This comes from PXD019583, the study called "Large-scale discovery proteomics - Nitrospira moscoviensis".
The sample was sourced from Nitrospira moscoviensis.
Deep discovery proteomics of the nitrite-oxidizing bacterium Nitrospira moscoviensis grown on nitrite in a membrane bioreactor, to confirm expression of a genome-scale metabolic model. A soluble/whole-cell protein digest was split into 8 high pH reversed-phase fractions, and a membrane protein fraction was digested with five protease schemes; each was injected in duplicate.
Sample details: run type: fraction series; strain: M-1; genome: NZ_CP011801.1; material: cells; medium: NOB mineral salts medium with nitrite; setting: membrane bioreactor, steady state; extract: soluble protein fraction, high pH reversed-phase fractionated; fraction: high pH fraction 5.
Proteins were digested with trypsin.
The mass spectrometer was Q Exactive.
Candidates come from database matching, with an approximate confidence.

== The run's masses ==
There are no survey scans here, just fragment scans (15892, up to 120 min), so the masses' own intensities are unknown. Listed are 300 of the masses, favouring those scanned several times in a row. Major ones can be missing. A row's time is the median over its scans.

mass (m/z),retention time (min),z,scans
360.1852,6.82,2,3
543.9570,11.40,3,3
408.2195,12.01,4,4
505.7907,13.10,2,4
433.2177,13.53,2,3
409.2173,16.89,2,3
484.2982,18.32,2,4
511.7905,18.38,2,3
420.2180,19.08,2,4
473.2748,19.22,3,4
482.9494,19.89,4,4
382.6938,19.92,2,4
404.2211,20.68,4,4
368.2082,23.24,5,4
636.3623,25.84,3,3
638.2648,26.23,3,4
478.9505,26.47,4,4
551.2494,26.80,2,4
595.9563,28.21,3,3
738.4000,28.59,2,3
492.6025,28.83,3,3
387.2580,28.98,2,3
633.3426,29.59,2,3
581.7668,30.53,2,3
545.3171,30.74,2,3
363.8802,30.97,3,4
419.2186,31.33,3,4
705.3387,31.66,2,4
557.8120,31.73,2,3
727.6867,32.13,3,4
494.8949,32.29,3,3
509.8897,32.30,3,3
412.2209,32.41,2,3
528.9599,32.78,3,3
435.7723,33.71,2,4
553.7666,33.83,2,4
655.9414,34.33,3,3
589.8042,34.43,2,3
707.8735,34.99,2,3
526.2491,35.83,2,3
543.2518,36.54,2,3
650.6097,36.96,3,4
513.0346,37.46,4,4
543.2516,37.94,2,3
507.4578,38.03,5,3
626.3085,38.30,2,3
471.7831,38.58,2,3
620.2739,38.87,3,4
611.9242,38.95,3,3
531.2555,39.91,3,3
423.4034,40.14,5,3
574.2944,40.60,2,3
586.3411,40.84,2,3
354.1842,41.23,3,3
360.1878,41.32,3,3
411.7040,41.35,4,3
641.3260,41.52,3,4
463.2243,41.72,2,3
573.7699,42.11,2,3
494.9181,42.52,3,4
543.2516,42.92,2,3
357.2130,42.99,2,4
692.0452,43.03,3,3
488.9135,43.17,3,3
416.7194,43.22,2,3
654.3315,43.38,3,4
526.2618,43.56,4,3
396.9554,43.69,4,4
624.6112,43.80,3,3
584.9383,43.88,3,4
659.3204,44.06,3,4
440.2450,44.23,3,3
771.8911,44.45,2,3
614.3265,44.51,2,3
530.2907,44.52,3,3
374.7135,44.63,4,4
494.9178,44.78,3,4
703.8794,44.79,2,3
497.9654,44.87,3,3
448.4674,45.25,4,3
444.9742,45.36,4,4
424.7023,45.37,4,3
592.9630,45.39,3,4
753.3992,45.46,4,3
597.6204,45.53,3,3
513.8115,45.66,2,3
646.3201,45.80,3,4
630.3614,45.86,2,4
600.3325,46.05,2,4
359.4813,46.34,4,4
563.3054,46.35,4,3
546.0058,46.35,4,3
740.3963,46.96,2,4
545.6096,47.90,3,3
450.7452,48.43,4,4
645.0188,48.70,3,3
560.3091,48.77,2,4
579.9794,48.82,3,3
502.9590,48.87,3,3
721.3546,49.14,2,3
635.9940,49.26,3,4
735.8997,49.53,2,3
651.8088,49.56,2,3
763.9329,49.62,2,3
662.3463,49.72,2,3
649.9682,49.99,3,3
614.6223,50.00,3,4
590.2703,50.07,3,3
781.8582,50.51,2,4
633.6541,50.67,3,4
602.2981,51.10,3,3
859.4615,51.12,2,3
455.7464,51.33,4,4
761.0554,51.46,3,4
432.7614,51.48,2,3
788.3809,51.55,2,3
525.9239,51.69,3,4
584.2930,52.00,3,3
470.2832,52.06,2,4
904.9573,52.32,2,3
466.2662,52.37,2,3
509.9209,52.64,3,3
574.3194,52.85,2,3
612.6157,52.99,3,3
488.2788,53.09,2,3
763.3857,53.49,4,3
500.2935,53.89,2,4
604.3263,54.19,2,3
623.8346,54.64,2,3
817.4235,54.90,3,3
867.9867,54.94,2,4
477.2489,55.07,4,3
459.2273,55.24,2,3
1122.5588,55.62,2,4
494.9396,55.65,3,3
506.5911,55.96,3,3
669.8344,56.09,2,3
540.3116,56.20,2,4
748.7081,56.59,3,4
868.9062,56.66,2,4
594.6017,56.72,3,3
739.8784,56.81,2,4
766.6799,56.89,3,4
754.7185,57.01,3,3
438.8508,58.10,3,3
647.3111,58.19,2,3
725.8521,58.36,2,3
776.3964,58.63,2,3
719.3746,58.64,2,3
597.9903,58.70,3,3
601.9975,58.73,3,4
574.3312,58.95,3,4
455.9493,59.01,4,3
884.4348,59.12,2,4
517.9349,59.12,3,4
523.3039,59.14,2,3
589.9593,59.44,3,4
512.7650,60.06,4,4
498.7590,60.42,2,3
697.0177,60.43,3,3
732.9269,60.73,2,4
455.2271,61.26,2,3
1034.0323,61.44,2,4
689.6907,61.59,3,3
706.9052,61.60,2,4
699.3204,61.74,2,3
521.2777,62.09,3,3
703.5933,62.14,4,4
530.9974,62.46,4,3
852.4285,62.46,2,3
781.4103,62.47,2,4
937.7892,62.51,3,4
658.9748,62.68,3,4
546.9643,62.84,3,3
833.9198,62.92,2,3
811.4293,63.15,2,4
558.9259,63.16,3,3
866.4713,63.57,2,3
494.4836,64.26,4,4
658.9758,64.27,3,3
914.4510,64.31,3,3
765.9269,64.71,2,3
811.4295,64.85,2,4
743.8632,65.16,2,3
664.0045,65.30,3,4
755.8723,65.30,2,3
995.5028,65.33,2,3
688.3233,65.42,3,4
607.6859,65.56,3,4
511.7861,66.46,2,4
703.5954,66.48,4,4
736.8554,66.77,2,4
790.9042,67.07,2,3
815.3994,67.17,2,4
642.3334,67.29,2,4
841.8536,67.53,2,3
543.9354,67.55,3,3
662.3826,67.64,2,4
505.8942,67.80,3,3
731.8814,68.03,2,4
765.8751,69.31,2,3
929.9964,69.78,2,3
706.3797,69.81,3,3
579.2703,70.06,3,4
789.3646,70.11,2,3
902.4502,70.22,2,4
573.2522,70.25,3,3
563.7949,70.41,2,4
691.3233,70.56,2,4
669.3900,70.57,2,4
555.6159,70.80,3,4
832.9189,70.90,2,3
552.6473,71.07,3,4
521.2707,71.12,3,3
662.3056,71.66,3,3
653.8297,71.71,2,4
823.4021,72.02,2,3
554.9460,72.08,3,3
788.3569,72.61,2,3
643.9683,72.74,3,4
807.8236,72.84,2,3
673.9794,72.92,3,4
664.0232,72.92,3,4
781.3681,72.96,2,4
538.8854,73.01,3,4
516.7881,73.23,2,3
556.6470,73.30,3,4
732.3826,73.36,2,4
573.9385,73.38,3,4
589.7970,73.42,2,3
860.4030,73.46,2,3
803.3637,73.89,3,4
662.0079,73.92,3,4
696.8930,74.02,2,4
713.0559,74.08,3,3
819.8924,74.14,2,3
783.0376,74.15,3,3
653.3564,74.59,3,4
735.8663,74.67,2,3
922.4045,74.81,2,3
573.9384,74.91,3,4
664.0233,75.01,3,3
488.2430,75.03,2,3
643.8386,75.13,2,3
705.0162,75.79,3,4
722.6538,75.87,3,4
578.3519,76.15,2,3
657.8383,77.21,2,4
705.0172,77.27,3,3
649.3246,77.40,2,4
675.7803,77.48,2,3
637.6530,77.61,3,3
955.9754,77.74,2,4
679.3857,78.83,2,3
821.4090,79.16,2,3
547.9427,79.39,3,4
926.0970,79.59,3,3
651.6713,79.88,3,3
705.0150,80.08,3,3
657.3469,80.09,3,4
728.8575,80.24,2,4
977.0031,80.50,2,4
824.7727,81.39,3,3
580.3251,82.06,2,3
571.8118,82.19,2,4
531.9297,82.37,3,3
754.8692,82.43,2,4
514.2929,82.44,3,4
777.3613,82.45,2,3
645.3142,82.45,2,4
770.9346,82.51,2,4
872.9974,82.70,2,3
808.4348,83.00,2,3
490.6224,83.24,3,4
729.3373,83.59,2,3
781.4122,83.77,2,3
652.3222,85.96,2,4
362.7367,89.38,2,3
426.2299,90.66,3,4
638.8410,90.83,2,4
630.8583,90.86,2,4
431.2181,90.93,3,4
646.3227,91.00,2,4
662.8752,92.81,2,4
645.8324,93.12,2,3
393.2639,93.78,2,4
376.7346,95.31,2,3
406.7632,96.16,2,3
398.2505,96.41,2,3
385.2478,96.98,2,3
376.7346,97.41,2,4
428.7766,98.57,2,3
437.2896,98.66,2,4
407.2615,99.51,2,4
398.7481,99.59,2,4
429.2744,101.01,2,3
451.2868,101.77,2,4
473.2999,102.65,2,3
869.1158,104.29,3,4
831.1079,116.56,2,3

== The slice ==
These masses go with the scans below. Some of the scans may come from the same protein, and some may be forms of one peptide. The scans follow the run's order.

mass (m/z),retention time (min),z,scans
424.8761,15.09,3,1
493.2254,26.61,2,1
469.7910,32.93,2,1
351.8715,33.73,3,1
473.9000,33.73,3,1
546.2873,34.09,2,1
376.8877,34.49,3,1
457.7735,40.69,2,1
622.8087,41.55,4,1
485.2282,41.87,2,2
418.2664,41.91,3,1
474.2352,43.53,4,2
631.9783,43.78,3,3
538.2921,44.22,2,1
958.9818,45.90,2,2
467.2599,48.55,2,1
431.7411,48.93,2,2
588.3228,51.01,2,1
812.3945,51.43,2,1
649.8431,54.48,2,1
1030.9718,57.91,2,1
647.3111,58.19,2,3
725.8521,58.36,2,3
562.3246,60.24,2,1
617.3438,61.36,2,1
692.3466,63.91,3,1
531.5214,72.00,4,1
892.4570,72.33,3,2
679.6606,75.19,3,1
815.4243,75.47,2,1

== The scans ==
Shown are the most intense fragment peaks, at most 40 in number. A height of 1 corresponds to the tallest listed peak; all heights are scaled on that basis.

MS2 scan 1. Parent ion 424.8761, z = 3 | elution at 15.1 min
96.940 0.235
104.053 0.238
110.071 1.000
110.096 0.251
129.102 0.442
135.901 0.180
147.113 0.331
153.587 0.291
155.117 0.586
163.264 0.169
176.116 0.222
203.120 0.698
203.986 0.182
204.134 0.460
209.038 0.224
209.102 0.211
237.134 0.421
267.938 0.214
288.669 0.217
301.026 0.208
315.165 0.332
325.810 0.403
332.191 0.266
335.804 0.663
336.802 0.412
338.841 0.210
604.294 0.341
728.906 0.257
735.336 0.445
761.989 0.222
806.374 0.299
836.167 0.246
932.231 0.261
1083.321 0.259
Leading candidate: VMVHAMGTNQGK - 0.99
Protein: Uncharacterized protein (NITMOv2_2506, A0A0K2GDK2)
What each peak is: {"imm. H": 110.071, "a2": 203.120, "y2": 204.134, "y7": 735.336, "y1-18": 129.102, "y6": 604.294, "y3-17": 315.165, "y1": 147.113, "y8": 806.374, "y3": 332.191, "imm. M": 104.053}

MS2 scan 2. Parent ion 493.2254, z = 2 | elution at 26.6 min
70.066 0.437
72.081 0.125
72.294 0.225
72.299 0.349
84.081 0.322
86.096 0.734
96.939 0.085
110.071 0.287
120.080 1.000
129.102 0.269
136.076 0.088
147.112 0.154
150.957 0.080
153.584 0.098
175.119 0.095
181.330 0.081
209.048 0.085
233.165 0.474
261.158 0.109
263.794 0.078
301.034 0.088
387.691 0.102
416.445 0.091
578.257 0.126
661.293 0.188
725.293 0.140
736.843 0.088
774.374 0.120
Leading candidate: FLM(+15.99)DGC(+57.02)VK - 0.90
Protein: Uncharacterized protein (NITMOv2_1449, A0A0K2GA80)
What each peak is: {"imm. F": 120.080, "imm. L/I": 86.096, "a2": 233.165, "imm. K-17": 84.081, "y1-18": 129.102, "y6-64": 661.293, "y1": 147.112, "y6": 725.293, "y5": 578.257, "imm. V": 72.081, "b2": 261.158}

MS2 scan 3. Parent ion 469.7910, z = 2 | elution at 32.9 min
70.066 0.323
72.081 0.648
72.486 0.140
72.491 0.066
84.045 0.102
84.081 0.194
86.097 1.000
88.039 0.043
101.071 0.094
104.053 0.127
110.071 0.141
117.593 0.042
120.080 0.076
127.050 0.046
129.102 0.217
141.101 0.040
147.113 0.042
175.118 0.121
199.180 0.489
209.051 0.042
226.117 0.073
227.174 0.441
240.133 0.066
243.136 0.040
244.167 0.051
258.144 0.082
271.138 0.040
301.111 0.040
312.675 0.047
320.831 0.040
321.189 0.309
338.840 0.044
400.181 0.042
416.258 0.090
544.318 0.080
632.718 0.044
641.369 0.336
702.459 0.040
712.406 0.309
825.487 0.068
Leading candidate: ILAPQAGLR - 0.99
Protein: Riboflavin biosynthesis protein (ribF, A0A0K2GC60)
What each peak is: {"imm. L/I": 86.097, "a2": 199.180, "b2": 227.174, "y6": 641.369, "imm. P": 70.066, "y7": 712.406, "y6(2+)": 321.189, "y1": 175.118, "imm. Q-17": 84.045, "imm. Q": 101.071, "y4": 416.258, "y5": 544.318, "internal PQ": 226.117, "y8": 825.487, "y6-17(2+)": 312.675}

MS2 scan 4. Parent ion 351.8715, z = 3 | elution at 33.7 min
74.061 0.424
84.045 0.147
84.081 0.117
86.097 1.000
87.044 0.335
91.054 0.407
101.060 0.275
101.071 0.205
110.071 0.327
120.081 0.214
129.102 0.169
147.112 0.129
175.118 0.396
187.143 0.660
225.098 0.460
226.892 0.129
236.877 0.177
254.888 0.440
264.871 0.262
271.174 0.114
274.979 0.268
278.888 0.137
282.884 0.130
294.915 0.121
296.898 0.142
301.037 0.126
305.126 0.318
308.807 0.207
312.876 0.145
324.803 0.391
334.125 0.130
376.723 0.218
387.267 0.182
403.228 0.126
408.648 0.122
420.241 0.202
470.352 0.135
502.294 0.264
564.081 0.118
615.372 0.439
Leading candidate: TISHLDVLR - 0.99
Protein: Probable inorganic carbon transporter subunit DabA (dabA, A0A0K2GEZ8)
What each peak is: {"imm. L/I": 86.097, "a2": 187.143, "internal SH": 225.098, "y5": 615.372, "a1": 74.061, "y1": 175.118, "imm. H": 110.071, "y4": 502.294, "y6(2+)": 376.723, "y7(2+)": 420.241, "y3": 387.267, "y2-17": 271.174}

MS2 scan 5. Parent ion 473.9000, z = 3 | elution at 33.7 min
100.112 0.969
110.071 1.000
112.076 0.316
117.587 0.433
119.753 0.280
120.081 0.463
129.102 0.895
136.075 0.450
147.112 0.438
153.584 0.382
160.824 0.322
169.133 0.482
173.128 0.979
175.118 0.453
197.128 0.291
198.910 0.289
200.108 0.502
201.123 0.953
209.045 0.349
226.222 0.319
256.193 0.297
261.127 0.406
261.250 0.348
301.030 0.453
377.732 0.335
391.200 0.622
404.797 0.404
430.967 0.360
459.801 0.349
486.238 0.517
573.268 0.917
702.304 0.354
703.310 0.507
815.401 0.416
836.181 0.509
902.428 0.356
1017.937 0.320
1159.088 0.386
Leading candidate: GSLM(+15.99)LSLESSHSR - 0.99
Protein: Putative zinc protease YmxG (ymxG, A0A0K2GIT6)
What each peak is: {"imm. H": 110.071, "y5": 573.268, "y4": 486.238, "y3(2+)": 200.108, "y1": 175.118, "y7": 815.401, "y8": 902.428, "y6": 702.304}

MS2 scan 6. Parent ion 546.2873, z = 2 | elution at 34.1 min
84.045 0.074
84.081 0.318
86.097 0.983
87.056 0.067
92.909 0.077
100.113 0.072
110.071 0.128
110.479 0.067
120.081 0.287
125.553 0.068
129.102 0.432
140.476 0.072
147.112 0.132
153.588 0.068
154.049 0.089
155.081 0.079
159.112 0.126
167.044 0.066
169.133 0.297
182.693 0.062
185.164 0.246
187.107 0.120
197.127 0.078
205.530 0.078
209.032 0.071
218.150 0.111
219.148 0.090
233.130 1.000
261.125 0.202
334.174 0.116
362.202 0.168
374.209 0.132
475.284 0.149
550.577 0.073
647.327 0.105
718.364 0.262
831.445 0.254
Leading candidate: M(+15.99)ILAGDIGGTK - 0.99
Protein: Glucokinase (glk, A0A0K2G7X1)
What each peak is: {"a2": 233.130, "imm. L/I": 86.097, "y1-18": 129.102, "imm. K-17": 84.081, "y8": 718.364, "y9": 831.445, "b2": 261.125, "y4": 362.202, "y5": 475.284, "y1": 147.112, "b3": 374.209, "y7": 647.327, "b2-64": 197.127}

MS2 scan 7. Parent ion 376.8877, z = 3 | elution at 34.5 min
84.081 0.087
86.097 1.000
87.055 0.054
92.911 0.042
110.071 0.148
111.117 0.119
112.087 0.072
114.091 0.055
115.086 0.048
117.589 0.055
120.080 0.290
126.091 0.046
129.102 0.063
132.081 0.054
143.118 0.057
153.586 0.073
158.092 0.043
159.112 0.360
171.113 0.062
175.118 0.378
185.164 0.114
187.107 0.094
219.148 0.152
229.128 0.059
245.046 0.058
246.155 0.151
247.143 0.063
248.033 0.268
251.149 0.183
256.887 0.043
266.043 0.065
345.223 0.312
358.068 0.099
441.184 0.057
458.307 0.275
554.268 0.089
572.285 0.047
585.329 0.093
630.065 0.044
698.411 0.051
Leading candidate: LHGYTVLVAR - 0.99
Protein: histidine kinase (NITMOv2_4074, A0A0K2GHM6)
What each peak is: {"imm. L/I": 86.097, "y1": 175.118, "y3": 345.223, "y4": 458.307, "b2": 251.149, "y2": 246.155, "imm. H": 110.071, "b5-18": 554.268, "imm. R-17": 112.087, "internal VA": 171.113, "y2-17": 229.128, "internal VA-28": 143.118, "b5": 572.285, "y1-17": 158.092}

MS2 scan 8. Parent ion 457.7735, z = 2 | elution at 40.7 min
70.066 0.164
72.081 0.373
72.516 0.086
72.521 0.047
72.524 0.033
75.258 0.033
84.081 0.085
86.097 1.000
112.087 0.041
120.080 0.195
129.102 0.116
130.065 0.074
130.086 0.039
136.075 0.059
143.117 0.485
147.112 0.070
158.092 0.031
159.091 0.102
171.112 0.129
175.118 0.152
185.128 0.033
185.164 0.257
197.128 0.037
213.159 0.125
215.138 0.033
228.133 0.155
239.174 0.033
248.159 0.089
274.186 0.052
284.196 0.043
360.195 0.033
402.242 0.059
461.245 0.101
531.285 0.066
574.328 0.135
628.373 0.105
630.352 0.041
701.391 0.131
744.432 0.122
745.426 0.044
Leading candidate: GLGLLTNAR - 0.99
Protein: L-2-hydroxyglutarate oxidase (NITMOv2_3317, A0A0K2GFH2)
What each peak is: {"imm. L/I": 86.097, "a2": 143.117, "b3": 228.133, "y1": 175.118, "y5": 574.328, "b2": 171.112, "y7": 744.432, "y4": 461.245, "internal LGL": 284.196, "imm. R-17": 112.087, "internal LT-18": 197.128, "y3": 360.195, "internal LT": 215.138, "y1-17": 158.092}

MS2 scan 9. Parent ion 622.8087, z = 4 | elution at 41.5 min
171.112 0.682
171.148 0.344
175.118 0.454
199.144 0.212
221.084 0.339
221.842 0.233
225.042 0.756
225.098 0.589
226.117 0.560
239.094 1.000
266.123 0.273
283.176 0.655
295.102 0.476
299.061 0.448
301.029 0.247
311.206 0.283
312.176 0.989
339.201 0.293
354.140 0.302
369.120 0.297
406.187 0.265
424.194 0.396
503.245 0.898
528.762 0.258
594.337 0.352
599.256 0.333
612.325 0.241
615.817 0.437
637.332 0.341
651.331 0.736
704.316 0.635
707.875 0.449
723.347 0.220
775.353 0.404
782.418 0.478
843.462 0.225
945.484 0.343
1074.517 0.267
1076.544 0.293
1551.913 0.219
Leading candidate: AGHSAPAKGDLAPGAIPAMAGGSPGKDS - 0.90
Protein: Uncharacterized protein (NITMOv2_0737, A0A0K2G889)
What each peak is: {"y5": 503.245, "b15(2+)": 651.331, "internal PGK": 283.176, "y8": 704.316, "internal APG": 226.117, "b16(2+)": 707.875, "b14(2+)": 615.817, "y9": 775.353, "b5": 424.194, "internal LAPG": 339.201, "b12": 1076.544, "b3": 266.123, "y4": 406.187}

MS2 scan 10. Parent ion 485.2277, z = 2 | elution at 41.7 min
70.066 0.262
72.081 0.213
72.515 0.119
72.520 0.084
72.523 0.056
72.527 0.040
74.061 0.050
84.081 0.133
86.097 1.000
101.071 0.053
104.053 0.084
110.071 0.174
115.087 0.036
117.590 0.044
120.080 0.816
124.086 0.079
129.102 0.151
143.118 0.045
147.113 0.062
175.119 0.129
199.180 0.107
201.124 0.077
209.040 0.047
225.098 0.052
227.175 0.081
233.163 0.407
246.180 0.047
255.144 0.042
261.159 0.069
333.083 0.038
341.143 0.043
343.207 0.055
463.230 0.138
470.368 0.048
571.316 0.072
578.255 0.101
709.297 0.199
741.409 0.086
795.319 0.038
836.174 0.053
Against scan 2, this peptide measures about 16.00 Da lighter. The peaks in common include that scan's b2, y1 and y5. Shifted by that mass: that scan's y6 to 709.297.
Leading candidate: FLMDGC(+57.02)VK - 0.99
Protein: Uncharacterized protein (NITMOv2_1449, A0A0K2GA80)
What each peak is: {"imm. L/I": 86.097, "imm. F": 120.080, "a2": 233.163, "imm. V": 72.081, "y6": 709.297, "y1-18": 129.102, "y4": 463.230, "imm. K-17": 84.081, "y5": 578.255, "imm. M": 104.053, "b2": 261.159, "y1": 147.113, "y2": 246.180, "internal DGC(+57.02)": 333.083}

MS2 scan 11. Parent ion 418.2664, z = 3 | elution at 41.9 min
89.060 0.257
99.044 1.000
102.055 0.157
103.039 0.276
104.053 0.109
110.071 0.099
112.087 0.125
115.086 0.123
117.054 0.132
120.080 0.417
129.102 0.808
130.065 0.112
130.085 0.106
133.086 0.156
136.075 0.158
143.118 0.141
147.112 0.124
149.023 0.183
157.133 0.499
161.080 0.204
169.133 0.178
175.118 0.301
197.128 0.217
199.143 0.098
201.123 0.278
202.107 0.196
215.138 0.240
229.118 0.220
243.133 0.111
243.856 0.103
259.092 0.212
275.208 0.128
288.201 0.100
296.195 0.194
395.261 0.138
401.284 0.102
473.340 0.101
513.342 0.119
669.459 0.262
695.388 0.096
Leading candidate: VEEILPVVVKK - 0.90
Protein: Transcriptional repressor NrdR (nrdR, A0A0K2G6T1)
What each peak is: {"y1-18": 129.102, "a2": 201.123, "y6": 669.459, "b2": 229.118, "imm. E": 102.055, "y2": 275.208, "y1": 147.112, "y1-17": 130.085, "y4": 473.340}

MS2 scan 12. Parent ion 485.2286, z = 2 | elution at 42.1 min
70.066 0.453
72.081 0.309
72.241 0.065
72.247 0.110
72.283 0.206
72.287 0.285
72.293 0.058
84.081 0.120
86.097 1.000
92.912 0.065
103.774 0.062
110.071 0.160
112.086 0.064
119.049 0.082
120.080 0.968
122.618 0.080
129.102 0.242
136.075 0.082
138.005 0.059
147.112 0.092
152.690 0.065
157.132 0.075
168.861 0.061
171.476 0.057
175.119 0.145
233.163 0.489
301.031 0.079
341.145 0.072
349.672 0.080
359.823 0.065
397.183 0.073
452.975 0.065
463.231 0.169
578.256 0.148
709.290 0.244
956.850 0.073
The same precursor as scan 10 and at about the same time. The peaks in common include scan 10's y1, y4, y5 and y6.
Leading candidate: FLMDGC(+57.02)VK - 0.99
Protein: Uncharacterized protein (NITMOv2_1449, A0A0K2GA80)
What each peak is: {"imm. L/I": 86.097, "imm. F": 120.080, "a2": 233.163, "imm. V": 72.081, "y6": 709.290, "y1-18": 129.102, "y4": 463.231, "y5": 578.256, "imm. K-17": 84.081, "y1": 147.112}

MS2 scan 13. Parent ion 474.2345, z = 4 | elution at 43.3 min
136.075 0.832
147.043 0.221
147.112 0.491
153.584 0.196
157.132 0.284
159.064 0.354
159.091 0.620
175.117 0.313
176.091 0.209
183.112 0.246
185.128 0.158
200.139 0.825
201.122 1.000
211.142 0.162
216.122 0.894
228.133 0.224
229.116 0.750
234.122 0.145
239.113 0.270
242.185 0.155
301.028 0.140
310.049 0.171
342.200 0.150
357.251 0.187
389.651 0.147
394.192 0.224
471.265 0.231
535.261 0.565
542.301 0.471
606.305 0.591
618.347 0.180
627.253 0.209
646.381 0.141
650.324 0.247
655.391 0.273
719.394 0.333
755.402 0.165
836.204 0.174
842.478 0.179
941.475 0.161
Leading candidate: VTHC(+57.02)EVQVWHDAVSVK - 0.90
Protein: Uncharacterized protein (NITMOv2_0320, A0A0K2G727)
What each peak is: {"b2": 201.122, "imm. W": 159.091, "y1": 147.112, "b2-18": 183.112, "b5": 627.253, "y6": 618.347, "y7": 755.402, "y8": 941.475}

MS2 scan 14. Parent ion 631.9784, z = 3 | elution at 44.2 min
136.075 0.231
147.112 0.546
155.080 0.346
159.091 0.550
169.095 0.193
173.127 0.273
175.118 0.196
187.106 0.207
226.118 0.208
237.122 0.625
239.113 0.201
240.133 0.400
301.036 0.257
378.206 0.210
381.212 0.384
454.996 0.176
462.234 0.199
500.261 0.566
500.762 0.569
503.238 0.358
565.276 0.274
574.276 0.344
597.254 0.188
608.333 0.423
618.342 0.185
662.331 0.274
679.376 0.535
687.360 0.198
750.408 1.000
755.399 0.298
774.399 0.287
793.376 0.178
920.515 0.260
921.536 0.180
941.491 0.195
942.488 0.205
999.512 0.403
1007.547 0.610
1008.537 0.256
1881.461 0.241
Same neutral mass as scan 13, in a different charge state. The peaks in common include scan 13's y1, y6 and y7.
Leading candidate: VTHC(+57.02)EVQVWHDAVSVK - 0.90
Protein: Uncharacterized protein (NITMOv2_0320, A0A0K2G727)
What each peak is: {"imm. W": 159.091, "y1": 147.112, "y7": 755.399, "y14(3+)": 565.276, "a2": 173.127, "y7(2+)": 378.206, "y8-18(2+)": 462.234, "y6": 618.342}

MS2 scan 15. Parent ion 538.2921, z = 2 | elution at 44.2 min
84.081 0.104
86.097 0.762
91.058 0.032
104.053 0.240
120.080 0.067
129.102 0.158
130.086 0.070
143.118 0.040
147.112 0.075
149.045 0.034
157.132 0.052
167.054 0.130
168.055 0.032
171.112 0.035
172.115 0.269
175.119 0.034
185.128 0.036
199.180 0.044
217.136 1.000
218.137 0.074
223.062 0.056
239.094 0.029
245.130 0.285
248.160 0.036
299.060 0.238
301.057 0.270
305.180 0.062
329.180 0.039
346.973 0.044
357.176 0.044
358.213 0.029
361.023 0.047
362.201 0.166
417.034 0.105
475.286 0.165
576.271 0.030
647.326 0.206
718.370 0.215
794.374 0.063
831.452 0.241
Relative to scan 6, this peptide measures about 15.99 Da lighter. Shared peaks include that scan's y1, y4, y5, y7, y8 and y9. Shifted by that mass: scan 6's b2 to 245.130, b3 to 358.213.
Leading candidate: MILAGDIGGTK - 0.99
Protein: Glucokinase (glk, A0A0K2G7X1)
What each peak is: {"a2": 217.136, "imm. L/I": 86.097, "b2": 245.130, "y9": 831.452, "imm. M": 104.053, "y8": 718.370, "y7": 647.326, "y4": 362.201, "y5": 475.286, "y1-18": 129.102, "imm. K-17": 84.081, "y1": 147.112, "a2 iso1": 218.137, "y1-17": 130.086, "y3": 305.180, "internal LA-28": 157.132, "internal LAGD": 357.176, "internal IG-28": 143.118, "internal IGGT": 329.180, "internal LA": 185.128, "y2": 248.160, "internal IG": 171.112, "b3": 358.213}

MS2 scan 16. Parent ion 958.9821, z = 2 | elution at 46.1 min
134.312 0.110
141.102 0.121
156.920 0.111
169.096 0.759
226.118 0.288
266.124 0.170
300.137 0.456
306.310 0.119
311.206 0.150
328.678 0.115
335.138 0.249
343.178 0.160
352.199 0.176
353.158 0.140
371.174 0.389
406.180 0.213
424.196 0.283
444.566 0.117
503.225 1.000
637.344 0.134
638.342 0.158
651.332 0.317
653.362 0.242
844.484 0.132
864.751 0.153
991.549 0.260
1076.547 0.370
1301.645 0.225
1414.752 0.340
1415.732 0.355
Relative to scan 9, the neutral mass is about 571.26 Da lighter. Recurring here: scan 9's b3, b5, b12 and b15(2+).
Leading candidate: AGHSAPAKGDLAPGAIPAMAGG - 0.90
Protein: Uncharacterized protein (NITMOv2_0737, A0A0K2G889)
What each peak is: {"y6": 503.225, "internal AP": 169.096, "internal PAM": 300.137, "internal PAMA": 371.174, "b12": 1076.547, "b16": 1414.752, "b15(2+)": 651.332, "internal APG": 226.118, "b5": 424.196, "y4": 335.138, "b15": 1301.645, "y5": 406.180, "b3": 266.124, "b4": 353.158, "internal AP-28": 141.102}

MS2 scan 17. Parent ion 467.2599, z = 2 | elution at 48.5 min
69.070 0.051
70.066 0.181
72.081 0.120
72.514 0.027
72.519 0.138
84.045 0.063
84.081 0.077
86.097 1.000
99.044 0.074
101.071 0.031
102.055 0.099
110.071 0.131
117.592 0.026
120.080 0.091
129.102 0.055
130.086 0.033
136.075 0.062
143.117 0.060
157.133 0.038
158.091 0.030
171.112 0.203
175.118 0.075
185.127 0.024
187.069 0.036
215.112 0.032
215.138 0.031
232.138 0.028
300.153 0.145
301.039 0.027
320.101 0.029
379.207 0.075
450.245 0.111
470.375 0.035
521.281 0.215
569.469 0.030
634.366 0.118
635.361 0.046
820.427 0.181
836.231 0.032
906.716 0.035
Leading candidate: IGELAAFGR - 0.99
Protein: Riboflavin biosynthesis protein (ribF, A0A0K2GC60)
What each peak is: {"imm. L/I": 86.097, "y5": 521.281, "b2": 171.112, "y8": 820.427, "b3": 300.153, "y6": 634.366, "y4": 450.245, "imm. E": 102.055, "imm. F": 120.080, "y1": 175.118, "y3": 379.207, "imm. E-18": 84.045, "a2": 143.117, "internal LA-28": 157.133, "internal GE": 187.069, "y2-17": 215.112, "y1-17": 158.091, "y2": 232.138, "internal LA": 185.127}

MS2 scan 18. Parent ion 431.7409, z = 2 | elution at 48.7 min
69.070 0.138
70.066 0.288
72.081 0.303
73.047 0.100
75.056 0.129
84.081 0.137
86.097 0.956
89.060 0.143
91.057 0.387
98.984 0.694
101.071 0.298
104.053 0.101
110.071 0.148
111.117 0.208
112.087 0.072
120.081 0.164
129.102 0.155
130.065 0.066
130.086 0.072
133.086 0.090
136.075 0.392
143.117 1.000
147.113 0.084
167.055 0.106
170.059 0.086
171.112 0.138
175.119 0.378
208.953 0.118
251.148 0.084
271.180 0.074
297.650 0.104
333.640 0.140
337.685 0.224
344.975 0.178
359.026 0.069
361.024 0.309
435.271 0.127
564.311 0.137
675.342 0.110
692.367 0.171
Leading candidate: GIQEFLR - 0.95
Protein: histidine kinase (NITMOv2_4074, A0A0K2GHM6)
What each peak is: {"a2": 143.117, "imm. L/I": 86.097, "y1": 175.119, "imm. Q": 101.071, "y5-18(2+)": 337.685, "y5": 692.367, "imm. F": 120.081, "b2": 171.112, "y4": 564.311, "y3": 435.271, "y5-17": 675.342, "a3": 271.180, "imm. R-17": 112.087}

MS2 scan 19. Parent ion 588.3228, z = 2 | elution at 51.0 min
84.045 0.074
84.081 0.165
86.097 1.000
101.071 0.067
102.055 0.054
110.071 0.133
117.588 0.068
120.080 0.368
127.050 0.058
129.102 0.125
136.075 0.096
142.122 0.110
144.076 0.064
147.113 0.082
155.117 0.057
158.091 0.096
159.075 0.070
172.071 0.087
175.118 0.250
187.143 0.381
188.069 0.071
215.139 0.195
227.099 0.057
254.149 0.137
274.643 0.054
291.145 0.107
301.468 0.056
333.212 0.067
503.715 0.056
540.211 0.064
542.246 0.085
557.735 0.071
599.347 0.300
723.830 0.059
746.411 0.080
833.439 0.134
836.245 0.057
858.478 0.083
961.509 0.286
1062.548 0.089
Leading candidate: ITGASFPEVVR - 0.99
Protein: DNA primase (dnaG, A0A0K2G8I1)
What each peak is: {"imm. L/I": 86.097, "a2": 187.143, "imm. F": 120.080, "y5": 599.347, "y9": 961.509, "y1": 175.118, "b2": 215.139, "b3-18": 254.149, "y7": 833.439, "y1-17": 158.091, "y10": 1062.548, "y6": 746.411, "imm. E-18": 84.045, "internal TG": 159.075, "internal PE": 227.099, "imm. E": 102.055}

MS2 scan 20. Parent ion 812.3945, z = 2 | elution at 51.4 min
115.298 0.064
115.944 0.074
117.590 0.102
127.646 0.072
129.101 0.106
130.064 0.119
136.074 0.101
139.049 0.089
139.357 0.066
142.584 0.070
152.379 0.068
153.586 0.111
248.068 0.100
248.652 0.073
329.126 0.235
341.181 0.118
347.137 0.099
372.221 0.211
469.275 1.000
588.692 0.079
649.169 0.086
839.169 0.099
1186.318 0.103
Leading candidate: C(+57.02)SVTAGSMVYVPPGAK - 0.90
Protein: Cupin type-2 domain-containing protein (NITMOv2_0859, A0A0K2G8V7)
What each peak is: {"y5": 469.275, "b3-18": 329.126, "y4": 372.221, "y1-18": 129.101, "imm. Y": 136.074, "b2": 248.068, "b3": 347.137}

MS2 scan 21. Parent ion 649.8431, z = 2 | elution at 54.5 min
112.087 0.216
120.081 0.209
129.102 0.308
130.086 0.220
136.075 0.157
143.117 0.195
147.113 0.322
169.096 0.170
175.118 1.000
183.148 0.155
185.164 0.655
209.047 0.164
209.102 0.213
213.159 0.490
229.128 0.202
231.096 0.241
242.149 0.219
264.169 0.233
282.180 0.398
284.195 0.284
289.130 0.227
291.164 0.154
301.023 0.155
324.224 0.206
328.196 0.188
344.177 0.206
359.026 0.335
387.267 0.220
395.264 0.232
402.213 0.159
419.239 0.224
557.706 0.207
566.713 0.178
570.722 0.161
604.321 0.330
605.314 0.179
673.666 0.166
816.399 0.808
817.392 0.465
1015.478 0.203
Leading candidate: LGIAQPDANLMR - 0.90
Protein: HTH cro/C1-type domain-containing protein (NITMOv2_0066, A0A0K2G6E3)
What each peak is: {"y1": 175.118, "y7": 816.399, "y5": 604.321, "b3": 284.195, "y2-17": 289.130, "y3": 419.239, "internal GIA": 242.149, "imm. R-17": 112.087, "a2": 143.117, "y3-17": 402.213}

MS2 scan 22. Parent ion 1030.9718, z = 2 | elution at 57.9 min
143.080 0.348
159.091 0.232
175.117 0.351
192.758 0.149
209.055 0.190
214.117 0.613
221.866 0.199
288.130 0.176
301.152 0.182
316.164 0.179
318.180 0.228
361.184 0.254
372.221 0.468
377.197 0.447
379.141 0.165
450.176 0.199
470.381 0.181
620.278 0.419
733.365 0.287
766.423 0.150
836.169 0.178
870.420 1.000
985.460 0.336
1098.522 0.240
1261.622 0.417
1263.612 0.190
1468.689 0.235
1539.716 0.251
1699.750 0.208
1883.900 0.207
Leading candidate: AAAFC(+57.02)ANQQLDHLNEAMR via the M+1 peak - 0.99
Protein: Pyridoxamine 5'-phosphate oxidase N-terminal domain-containing protein (NITMOv2_1496, A0A0K2GBG9)
What each peak is: {"y7": 870.420, "b3": 214.117, "y3": 377.197, "y5": 620.278, "y1": 175.117, "b2": 143.080, "y8": 985.460, "y6": 733.365, "b4": 361.184, "y13": 1539.716, "y9": 1098.522, "y12": 1468.689, "y14": 1699.750, "internal AAFC(+57.02)": 450.176, "internal AFC(+57.02)": 379.141}

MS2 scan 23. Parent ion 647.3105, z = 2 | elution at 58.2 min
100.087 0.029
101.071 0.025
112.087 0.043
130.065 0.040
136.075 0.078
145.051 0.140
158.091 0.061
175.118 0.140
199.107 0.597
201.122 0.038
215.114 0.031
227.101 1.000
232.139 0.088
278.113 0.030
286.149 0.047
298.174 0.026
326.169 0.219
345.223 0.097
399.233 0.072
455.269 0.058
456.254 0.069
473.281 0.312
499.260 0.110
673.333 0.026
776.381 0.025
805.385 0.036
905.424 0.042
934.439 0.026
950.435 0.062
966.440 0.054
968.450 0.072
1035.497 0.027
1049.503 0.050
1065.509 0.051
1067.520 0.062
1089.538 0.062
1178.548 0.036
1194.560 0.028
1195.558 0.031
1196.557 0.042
Leading candidate: none found

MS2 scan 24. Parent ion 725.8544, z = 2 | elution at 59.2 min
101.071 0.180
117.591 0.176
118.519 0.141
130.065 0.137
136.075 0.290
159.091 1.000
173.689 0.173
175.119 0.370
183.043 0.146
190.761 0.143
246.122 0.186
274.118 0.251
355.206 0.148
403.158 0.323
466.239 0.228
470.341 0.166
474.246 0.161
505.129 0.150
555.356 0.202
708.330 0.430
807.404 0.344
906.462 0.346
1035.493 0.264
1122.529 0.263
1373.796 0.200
Leading candidate: AAWSEVVNQYQR - 0.90
Protein: LemA family protein (NITMOv2_4640, A0A0K2GJ93)
What each peak is: {"imm. W": 159.091, "y5": 708.330, "y1": 175.119, "y7": 906.462, "y6": 807.404, "internal WSE": 403.158, "imm. Y": 136.075, "y8": 1035.493, "y9": 1122.529, "internal WS": 274.118, "y3": 466.239, "internal WS-28": 246.122, "imm. Q": 101.071}

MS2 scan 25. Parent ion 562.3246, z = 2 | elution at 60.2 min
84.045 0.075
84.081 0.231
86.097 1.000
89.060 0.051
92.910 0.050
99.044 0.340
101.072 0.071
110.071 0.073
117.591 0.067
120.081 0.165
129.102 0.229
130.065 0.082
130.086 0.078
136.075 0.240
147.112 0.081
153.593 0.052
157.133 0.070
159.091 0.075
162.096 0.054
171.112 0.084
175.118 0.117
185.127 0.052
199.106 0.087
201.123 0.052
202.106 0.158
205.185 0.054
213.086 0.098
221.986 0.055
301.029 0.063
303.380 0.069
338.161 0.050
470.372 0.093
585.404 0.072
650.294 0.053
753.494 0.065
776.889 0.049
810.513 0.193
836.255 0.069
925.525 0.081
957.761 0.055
Leading candidate: TPDGPALALLR - 0.99
Protein: Xre family DNA binding protein (NITMOv2_0748, A0A0K2G8J6)
What each peak is: {"imm. L/I": 86.097, "y8": 810.513, "y1": 175.118, "b2": 199.106, "a2": 171.112, "y5": 585.404, "y7": 753.494}

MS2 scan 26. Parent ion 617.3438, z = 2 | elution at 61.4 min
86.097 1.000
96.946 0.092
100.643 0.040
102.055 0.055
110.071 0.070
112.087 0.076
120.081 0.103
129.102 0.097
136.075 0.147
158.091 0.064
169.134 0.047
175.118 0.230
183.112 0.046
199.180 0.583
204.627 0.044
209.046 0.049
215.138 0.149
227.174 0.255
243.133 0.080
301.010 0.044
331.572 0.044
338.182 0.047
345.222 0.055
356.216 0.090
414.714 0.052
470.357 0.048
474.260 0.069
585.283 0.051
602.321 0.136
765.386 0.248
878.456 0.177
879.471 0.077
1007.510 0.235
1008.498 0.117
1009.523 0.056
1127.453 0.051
Leading candidate: LLELYQEAVR - 0.99
Protein: asparagine synthase (glutamine-hydrolyzing) (NITMOv2_3394, A0A0K2GFQ5)
What each peak is: {"imm. L/I": 86.097, "a2": 199.180, "b2": 227.174, "y6": 765.386, "y8": 1007.510, "y1": 175.118, "y7": 878.456, "internal LE-28": 215.138, "imm. Y": 136.075, "y5": 602.321, "b3": 356.216, "internal LE": 243.133, "imm. R-17": 112.087, "y4": 474.260, "y1-17": 158.091, "y3": 345.222, "imm. E": 102.055, "y5-17": 585.283}

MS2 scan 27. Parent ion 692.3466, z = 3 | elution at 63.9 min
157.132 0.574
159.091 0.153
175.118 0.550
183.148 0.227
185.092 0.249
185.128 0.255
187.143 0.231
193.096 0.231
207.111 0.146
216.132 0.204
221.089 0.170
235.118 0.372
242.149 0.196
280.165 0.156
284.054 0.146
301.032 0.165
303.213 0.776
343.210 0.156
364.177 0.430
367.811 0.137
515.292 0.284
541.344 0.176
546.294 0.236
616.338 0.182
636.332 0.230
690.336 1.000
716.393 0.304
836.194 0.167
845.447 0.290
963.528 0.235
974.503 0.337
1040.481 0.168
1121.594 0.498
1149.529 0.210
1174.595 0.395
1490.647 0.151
Leading candidate: none found

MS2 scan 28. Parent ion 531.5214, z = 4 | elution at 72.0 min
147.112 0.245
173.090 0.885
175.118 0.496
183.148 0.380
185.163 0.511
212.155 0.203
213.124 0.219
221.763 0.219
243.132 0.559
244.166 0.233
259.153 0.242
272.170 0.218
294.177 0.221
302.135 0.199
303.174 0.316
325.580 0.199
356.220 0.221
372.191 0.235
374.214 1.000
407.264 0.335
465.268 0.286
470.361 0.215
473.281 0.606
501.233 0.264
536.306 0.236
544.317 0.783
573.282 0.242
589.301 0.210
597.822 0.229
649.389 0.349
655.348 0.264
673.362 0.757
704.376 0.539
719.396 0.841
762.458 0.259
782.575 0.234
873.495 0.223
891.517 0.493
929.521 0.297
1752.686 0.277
Leading candidate: unidentified
Several fragments fit a peptide of similar m/z: TAEIIELFK (2+, m/z 532.30): y1 147.112, b2 173.090, b3 302.135, y3 407.264, y4 536.306, y5 649.389, y7 891.517

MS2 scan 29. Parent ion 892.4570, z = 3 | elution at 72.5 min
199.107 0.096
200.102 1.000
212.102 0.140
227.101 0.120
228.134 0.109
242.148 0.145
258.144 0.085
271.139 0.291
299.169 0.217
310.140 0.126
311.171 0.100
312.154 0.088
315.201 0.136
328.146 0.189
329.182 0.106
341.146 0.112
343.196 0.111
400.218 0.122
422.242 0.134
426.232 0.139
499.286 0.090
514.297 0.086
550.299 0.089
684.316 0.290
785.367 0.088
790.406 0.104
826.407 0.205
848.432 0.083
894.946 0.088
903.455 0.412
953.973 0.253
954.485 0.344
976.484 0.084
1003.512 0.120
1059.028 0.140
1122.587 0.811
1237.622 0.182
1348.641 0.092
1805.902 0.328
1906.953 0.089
Leading candidate: AQATGIQVTPETLQDPAKFEQFQK - 0.90
Protein: LemA family protein (NITMOv2_4640, A0A0K2GJ93)
What each peak is: {"b2": 200.102, "y9": 1122.587, "y15(2+)": 903.455, "y15": 1805.902, "b3": 271.139, "internal PETLQD": 684.316, "y16(2+)": 953.973, "internal GIQ": 299.169, "y6": 826.407, "y10": 1237.622, "internal IQ": 242.148, "y18-17(2+)": 1059.028, "internal QVTP": 426.232, "y3": 422.242, "internal TGIQ": 400.218, "y17(2+)": 1003.512, "internal PE": 227.101, "internal QDP": 341.146, "internal TLQ": 343.196, "internal QV": 228.134, "internal QVT": 329.182, "y13(2+)": 790.406, "internal QVT-18": 311.171, "internal TP": 199.107, "y11-17": 1348.641, "y4": 550.299, "y16": 1906.953, "y15-17(2+)": 894.946, "y2-17": 258.144}

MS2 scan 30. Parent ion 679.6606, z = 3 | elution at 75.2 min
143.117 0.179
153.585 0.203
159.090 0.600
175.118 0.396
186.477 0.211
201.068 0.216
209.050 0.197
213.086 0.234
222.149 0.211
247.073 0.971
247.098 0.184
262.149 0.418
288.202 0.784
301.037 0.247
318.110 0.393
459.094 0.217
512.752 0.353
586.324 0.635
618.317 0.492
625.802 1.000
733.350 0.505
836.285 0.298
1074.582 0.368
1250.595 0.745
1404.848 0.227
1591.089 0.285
Leading candidate: MDAWIGLPEYKDNLESR - 0.99
Protein: Putative phytochrome sensor protein (NITMOv2_0464, A0A0K2G7K2)
What each peak is: {"y10(2+)": 625.802, "b2": 247.073, "y10": 1250.595, "imm. W": 159.090, "y6": 733.350, "y5": 618.317, "y2": 262.149, "y1": 175.118, "b3": 318.110, "y8(2+)": 512.752}

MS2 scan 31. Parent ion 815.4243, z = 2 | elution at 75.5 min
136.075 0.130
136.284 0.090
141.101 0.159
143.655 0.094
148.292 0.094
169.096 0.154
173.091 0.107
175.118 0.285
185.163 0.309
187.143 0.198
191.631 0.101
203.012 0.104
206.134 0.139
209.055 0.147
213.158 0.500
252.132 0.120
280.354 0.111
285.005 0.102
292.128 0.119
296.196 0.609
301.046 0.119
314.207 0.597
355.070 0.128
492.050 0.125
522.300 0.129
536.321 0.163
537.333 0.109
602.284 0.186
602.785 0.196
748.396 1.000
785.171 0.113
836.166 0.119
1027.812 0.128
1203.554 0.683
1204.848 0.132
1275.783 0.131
Leading candidate: VITLPAGDDPDTFIR - 0.90
Protein: DNA primase (dnaG, A0A0K2G8I1)
What each peak is: {"y6": 748.396, "y11": 1203.554, "b3-18": 296.196, "b3": 314.207, "b2": 213.158, "a2": 185.163, "y1": 175.118, "y11(2+) iso1": 602.785, "y11(2+)": 602.284, "y4": 536.321, "internal PA-28": 141.101, "internal PA": 169.096}

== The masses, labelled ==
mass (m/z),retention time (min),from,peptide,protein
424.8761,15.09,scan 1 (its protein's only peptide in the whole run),VMVHAMGTNQGK,Uncharacterized protein (A0A0K2GDK2) (rests on one peptide)
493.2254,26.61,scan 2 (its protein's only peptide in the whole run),FLM(+15.99)DGC(+57.02)VK,Uncharacterized protein (A0A0K2GA80) (rests on one peptide)
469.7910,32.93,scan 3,ILAPQAGLR,ribF
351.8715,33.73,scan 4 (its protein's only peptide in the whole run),TISHLDVLR,dabA (rests on one peptide)
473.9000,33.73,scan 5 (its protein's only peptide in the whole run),GSLM(+15.99)LSLESSHSR,ymxG (rests on one peptide)
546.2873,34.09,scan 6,M(+15.99)ILAGDIGGTK,glk
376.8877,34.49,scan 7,LHGYTVLVAR,histidine kinase (A0A0K2GHM6)
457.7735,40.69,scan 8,GLGLLTNAR,L-2-hydroxyglutarate oxidase (A0A0K2GFH2)
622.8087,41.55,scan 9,AGHSAPAKGDLAPGAIPAMAGGSPGKDS,Uncharacterized protein (A0A0K2G889)
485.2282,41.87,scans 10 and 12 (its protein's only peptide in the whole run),FLMDGC(+57.02)VK,Uncharacterized protein (A0A0K2GA80) (rests on one peptide)
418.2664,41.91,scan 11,VEEILPVVVKK,nrdR
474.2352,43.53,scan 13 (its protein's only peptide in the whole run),VTHC(+57.02)EVQVWHDAVSVK,Uncharacterized protein (A0A0K2G727) (rests on one peptide)
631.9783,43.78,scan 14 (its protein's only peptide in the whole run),VTHC(+57.02)EVQVWHDAVSVK,Uncharacterized protein (A0A0K2G727) (rests on one peptide)
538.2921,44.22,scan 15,MILAGDIGGTK,glk
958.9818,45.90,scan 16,AGHSAPAKGDLAPGAIPAMAGG,Uncharacterized protein (A0A0K2G889)
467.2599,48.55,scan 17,IGELAAFGR,ribF
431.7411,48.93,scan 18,GIQEFLR,histidine kinase (A0A0K2GHM6)
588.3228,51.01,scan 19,ITGASFPEVVR,dnaG
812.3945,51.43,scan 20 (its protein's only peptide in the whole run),C(+57.02)SVTAGSMVYVPPGAK,Cupin type-2 domain-containing protein (A0A0K2G8V7) (rests on one peptide)
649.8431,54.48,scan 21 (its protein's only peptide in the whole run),LGIAQPDANLMR,HTH cro/C1-type domain-containing protein (A0A0K2G6E3) (rests on one peptide)
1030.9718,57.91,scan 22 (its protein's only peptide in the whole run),AAAFC(+57.02)ANQQLDHLNEAMR via the M+1 peak,Pyridoxamine 5'-phosphate oxidase N-terminal domain-containing protein (A0A0K2GBG9) (rests on one peptide)
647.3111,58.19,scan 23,unassigned,-
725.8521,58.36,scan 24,AAWSEVVNQYQR,LemA family protein (A0A0K2GJ93)
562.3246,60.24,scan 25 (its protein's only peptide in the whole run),TPDGPALALLR,Xre family DNA binding protein (A0A0K2G8J6) (rests on one peptide)
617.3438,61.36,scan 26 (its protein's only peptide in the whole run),LLELYQEAVR,asparagine synthase (glutamine-hydrolyzing) (A0A0K2GFQ5) (rests on one peptide)
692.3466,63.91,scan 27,unassigned,-
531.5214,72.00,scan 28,unassigned,-
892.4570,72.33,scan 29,AQATGIQVTPETLQDPAKFEQFQK,LemA family protein (A0A0K2GJ93)
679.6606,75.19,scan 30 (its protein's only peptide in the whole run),MDAWIGLPEYKDNLESR,Putative phytochrome sensor protein (A0A0K2G7K2) (rests on one peptide)
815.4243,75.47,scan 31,VITLPAGDDPDTFIR,dnaG

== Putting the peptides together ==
- Scans 3 and 17: 2 peptides of Riboflavin biosynthesis protein (ribF, A0A0K2GC60). These scans cover residues 60-68 and 135-143 of its 315 residues.
- Scans 7 and 18: 2 peptides of histidine kinase (NITMOv2_4074, A0A0K2GHM6). These scans cover residues 415-421 and 933-942 of its 1034 residues.
- Scans 9 and 16: 2 peptides of Uncharacterized protein (NITMOv2_0737, A0A0K2G889). These scans cover residues 584-611 of its 611 residues.
- Scans 19 and 31: 2 peptides of DNA primase (dnaG, A0A0K2G8I1). These scans cover residues 78-88 and 334-348 of its 606 residues.
- Scans 24 and 29: 2 peptides of LemA family protein (NITMOv2_4640, A0A0K2GJ93). These scans cover residues 37-48 and 79-102 of its 199 residues.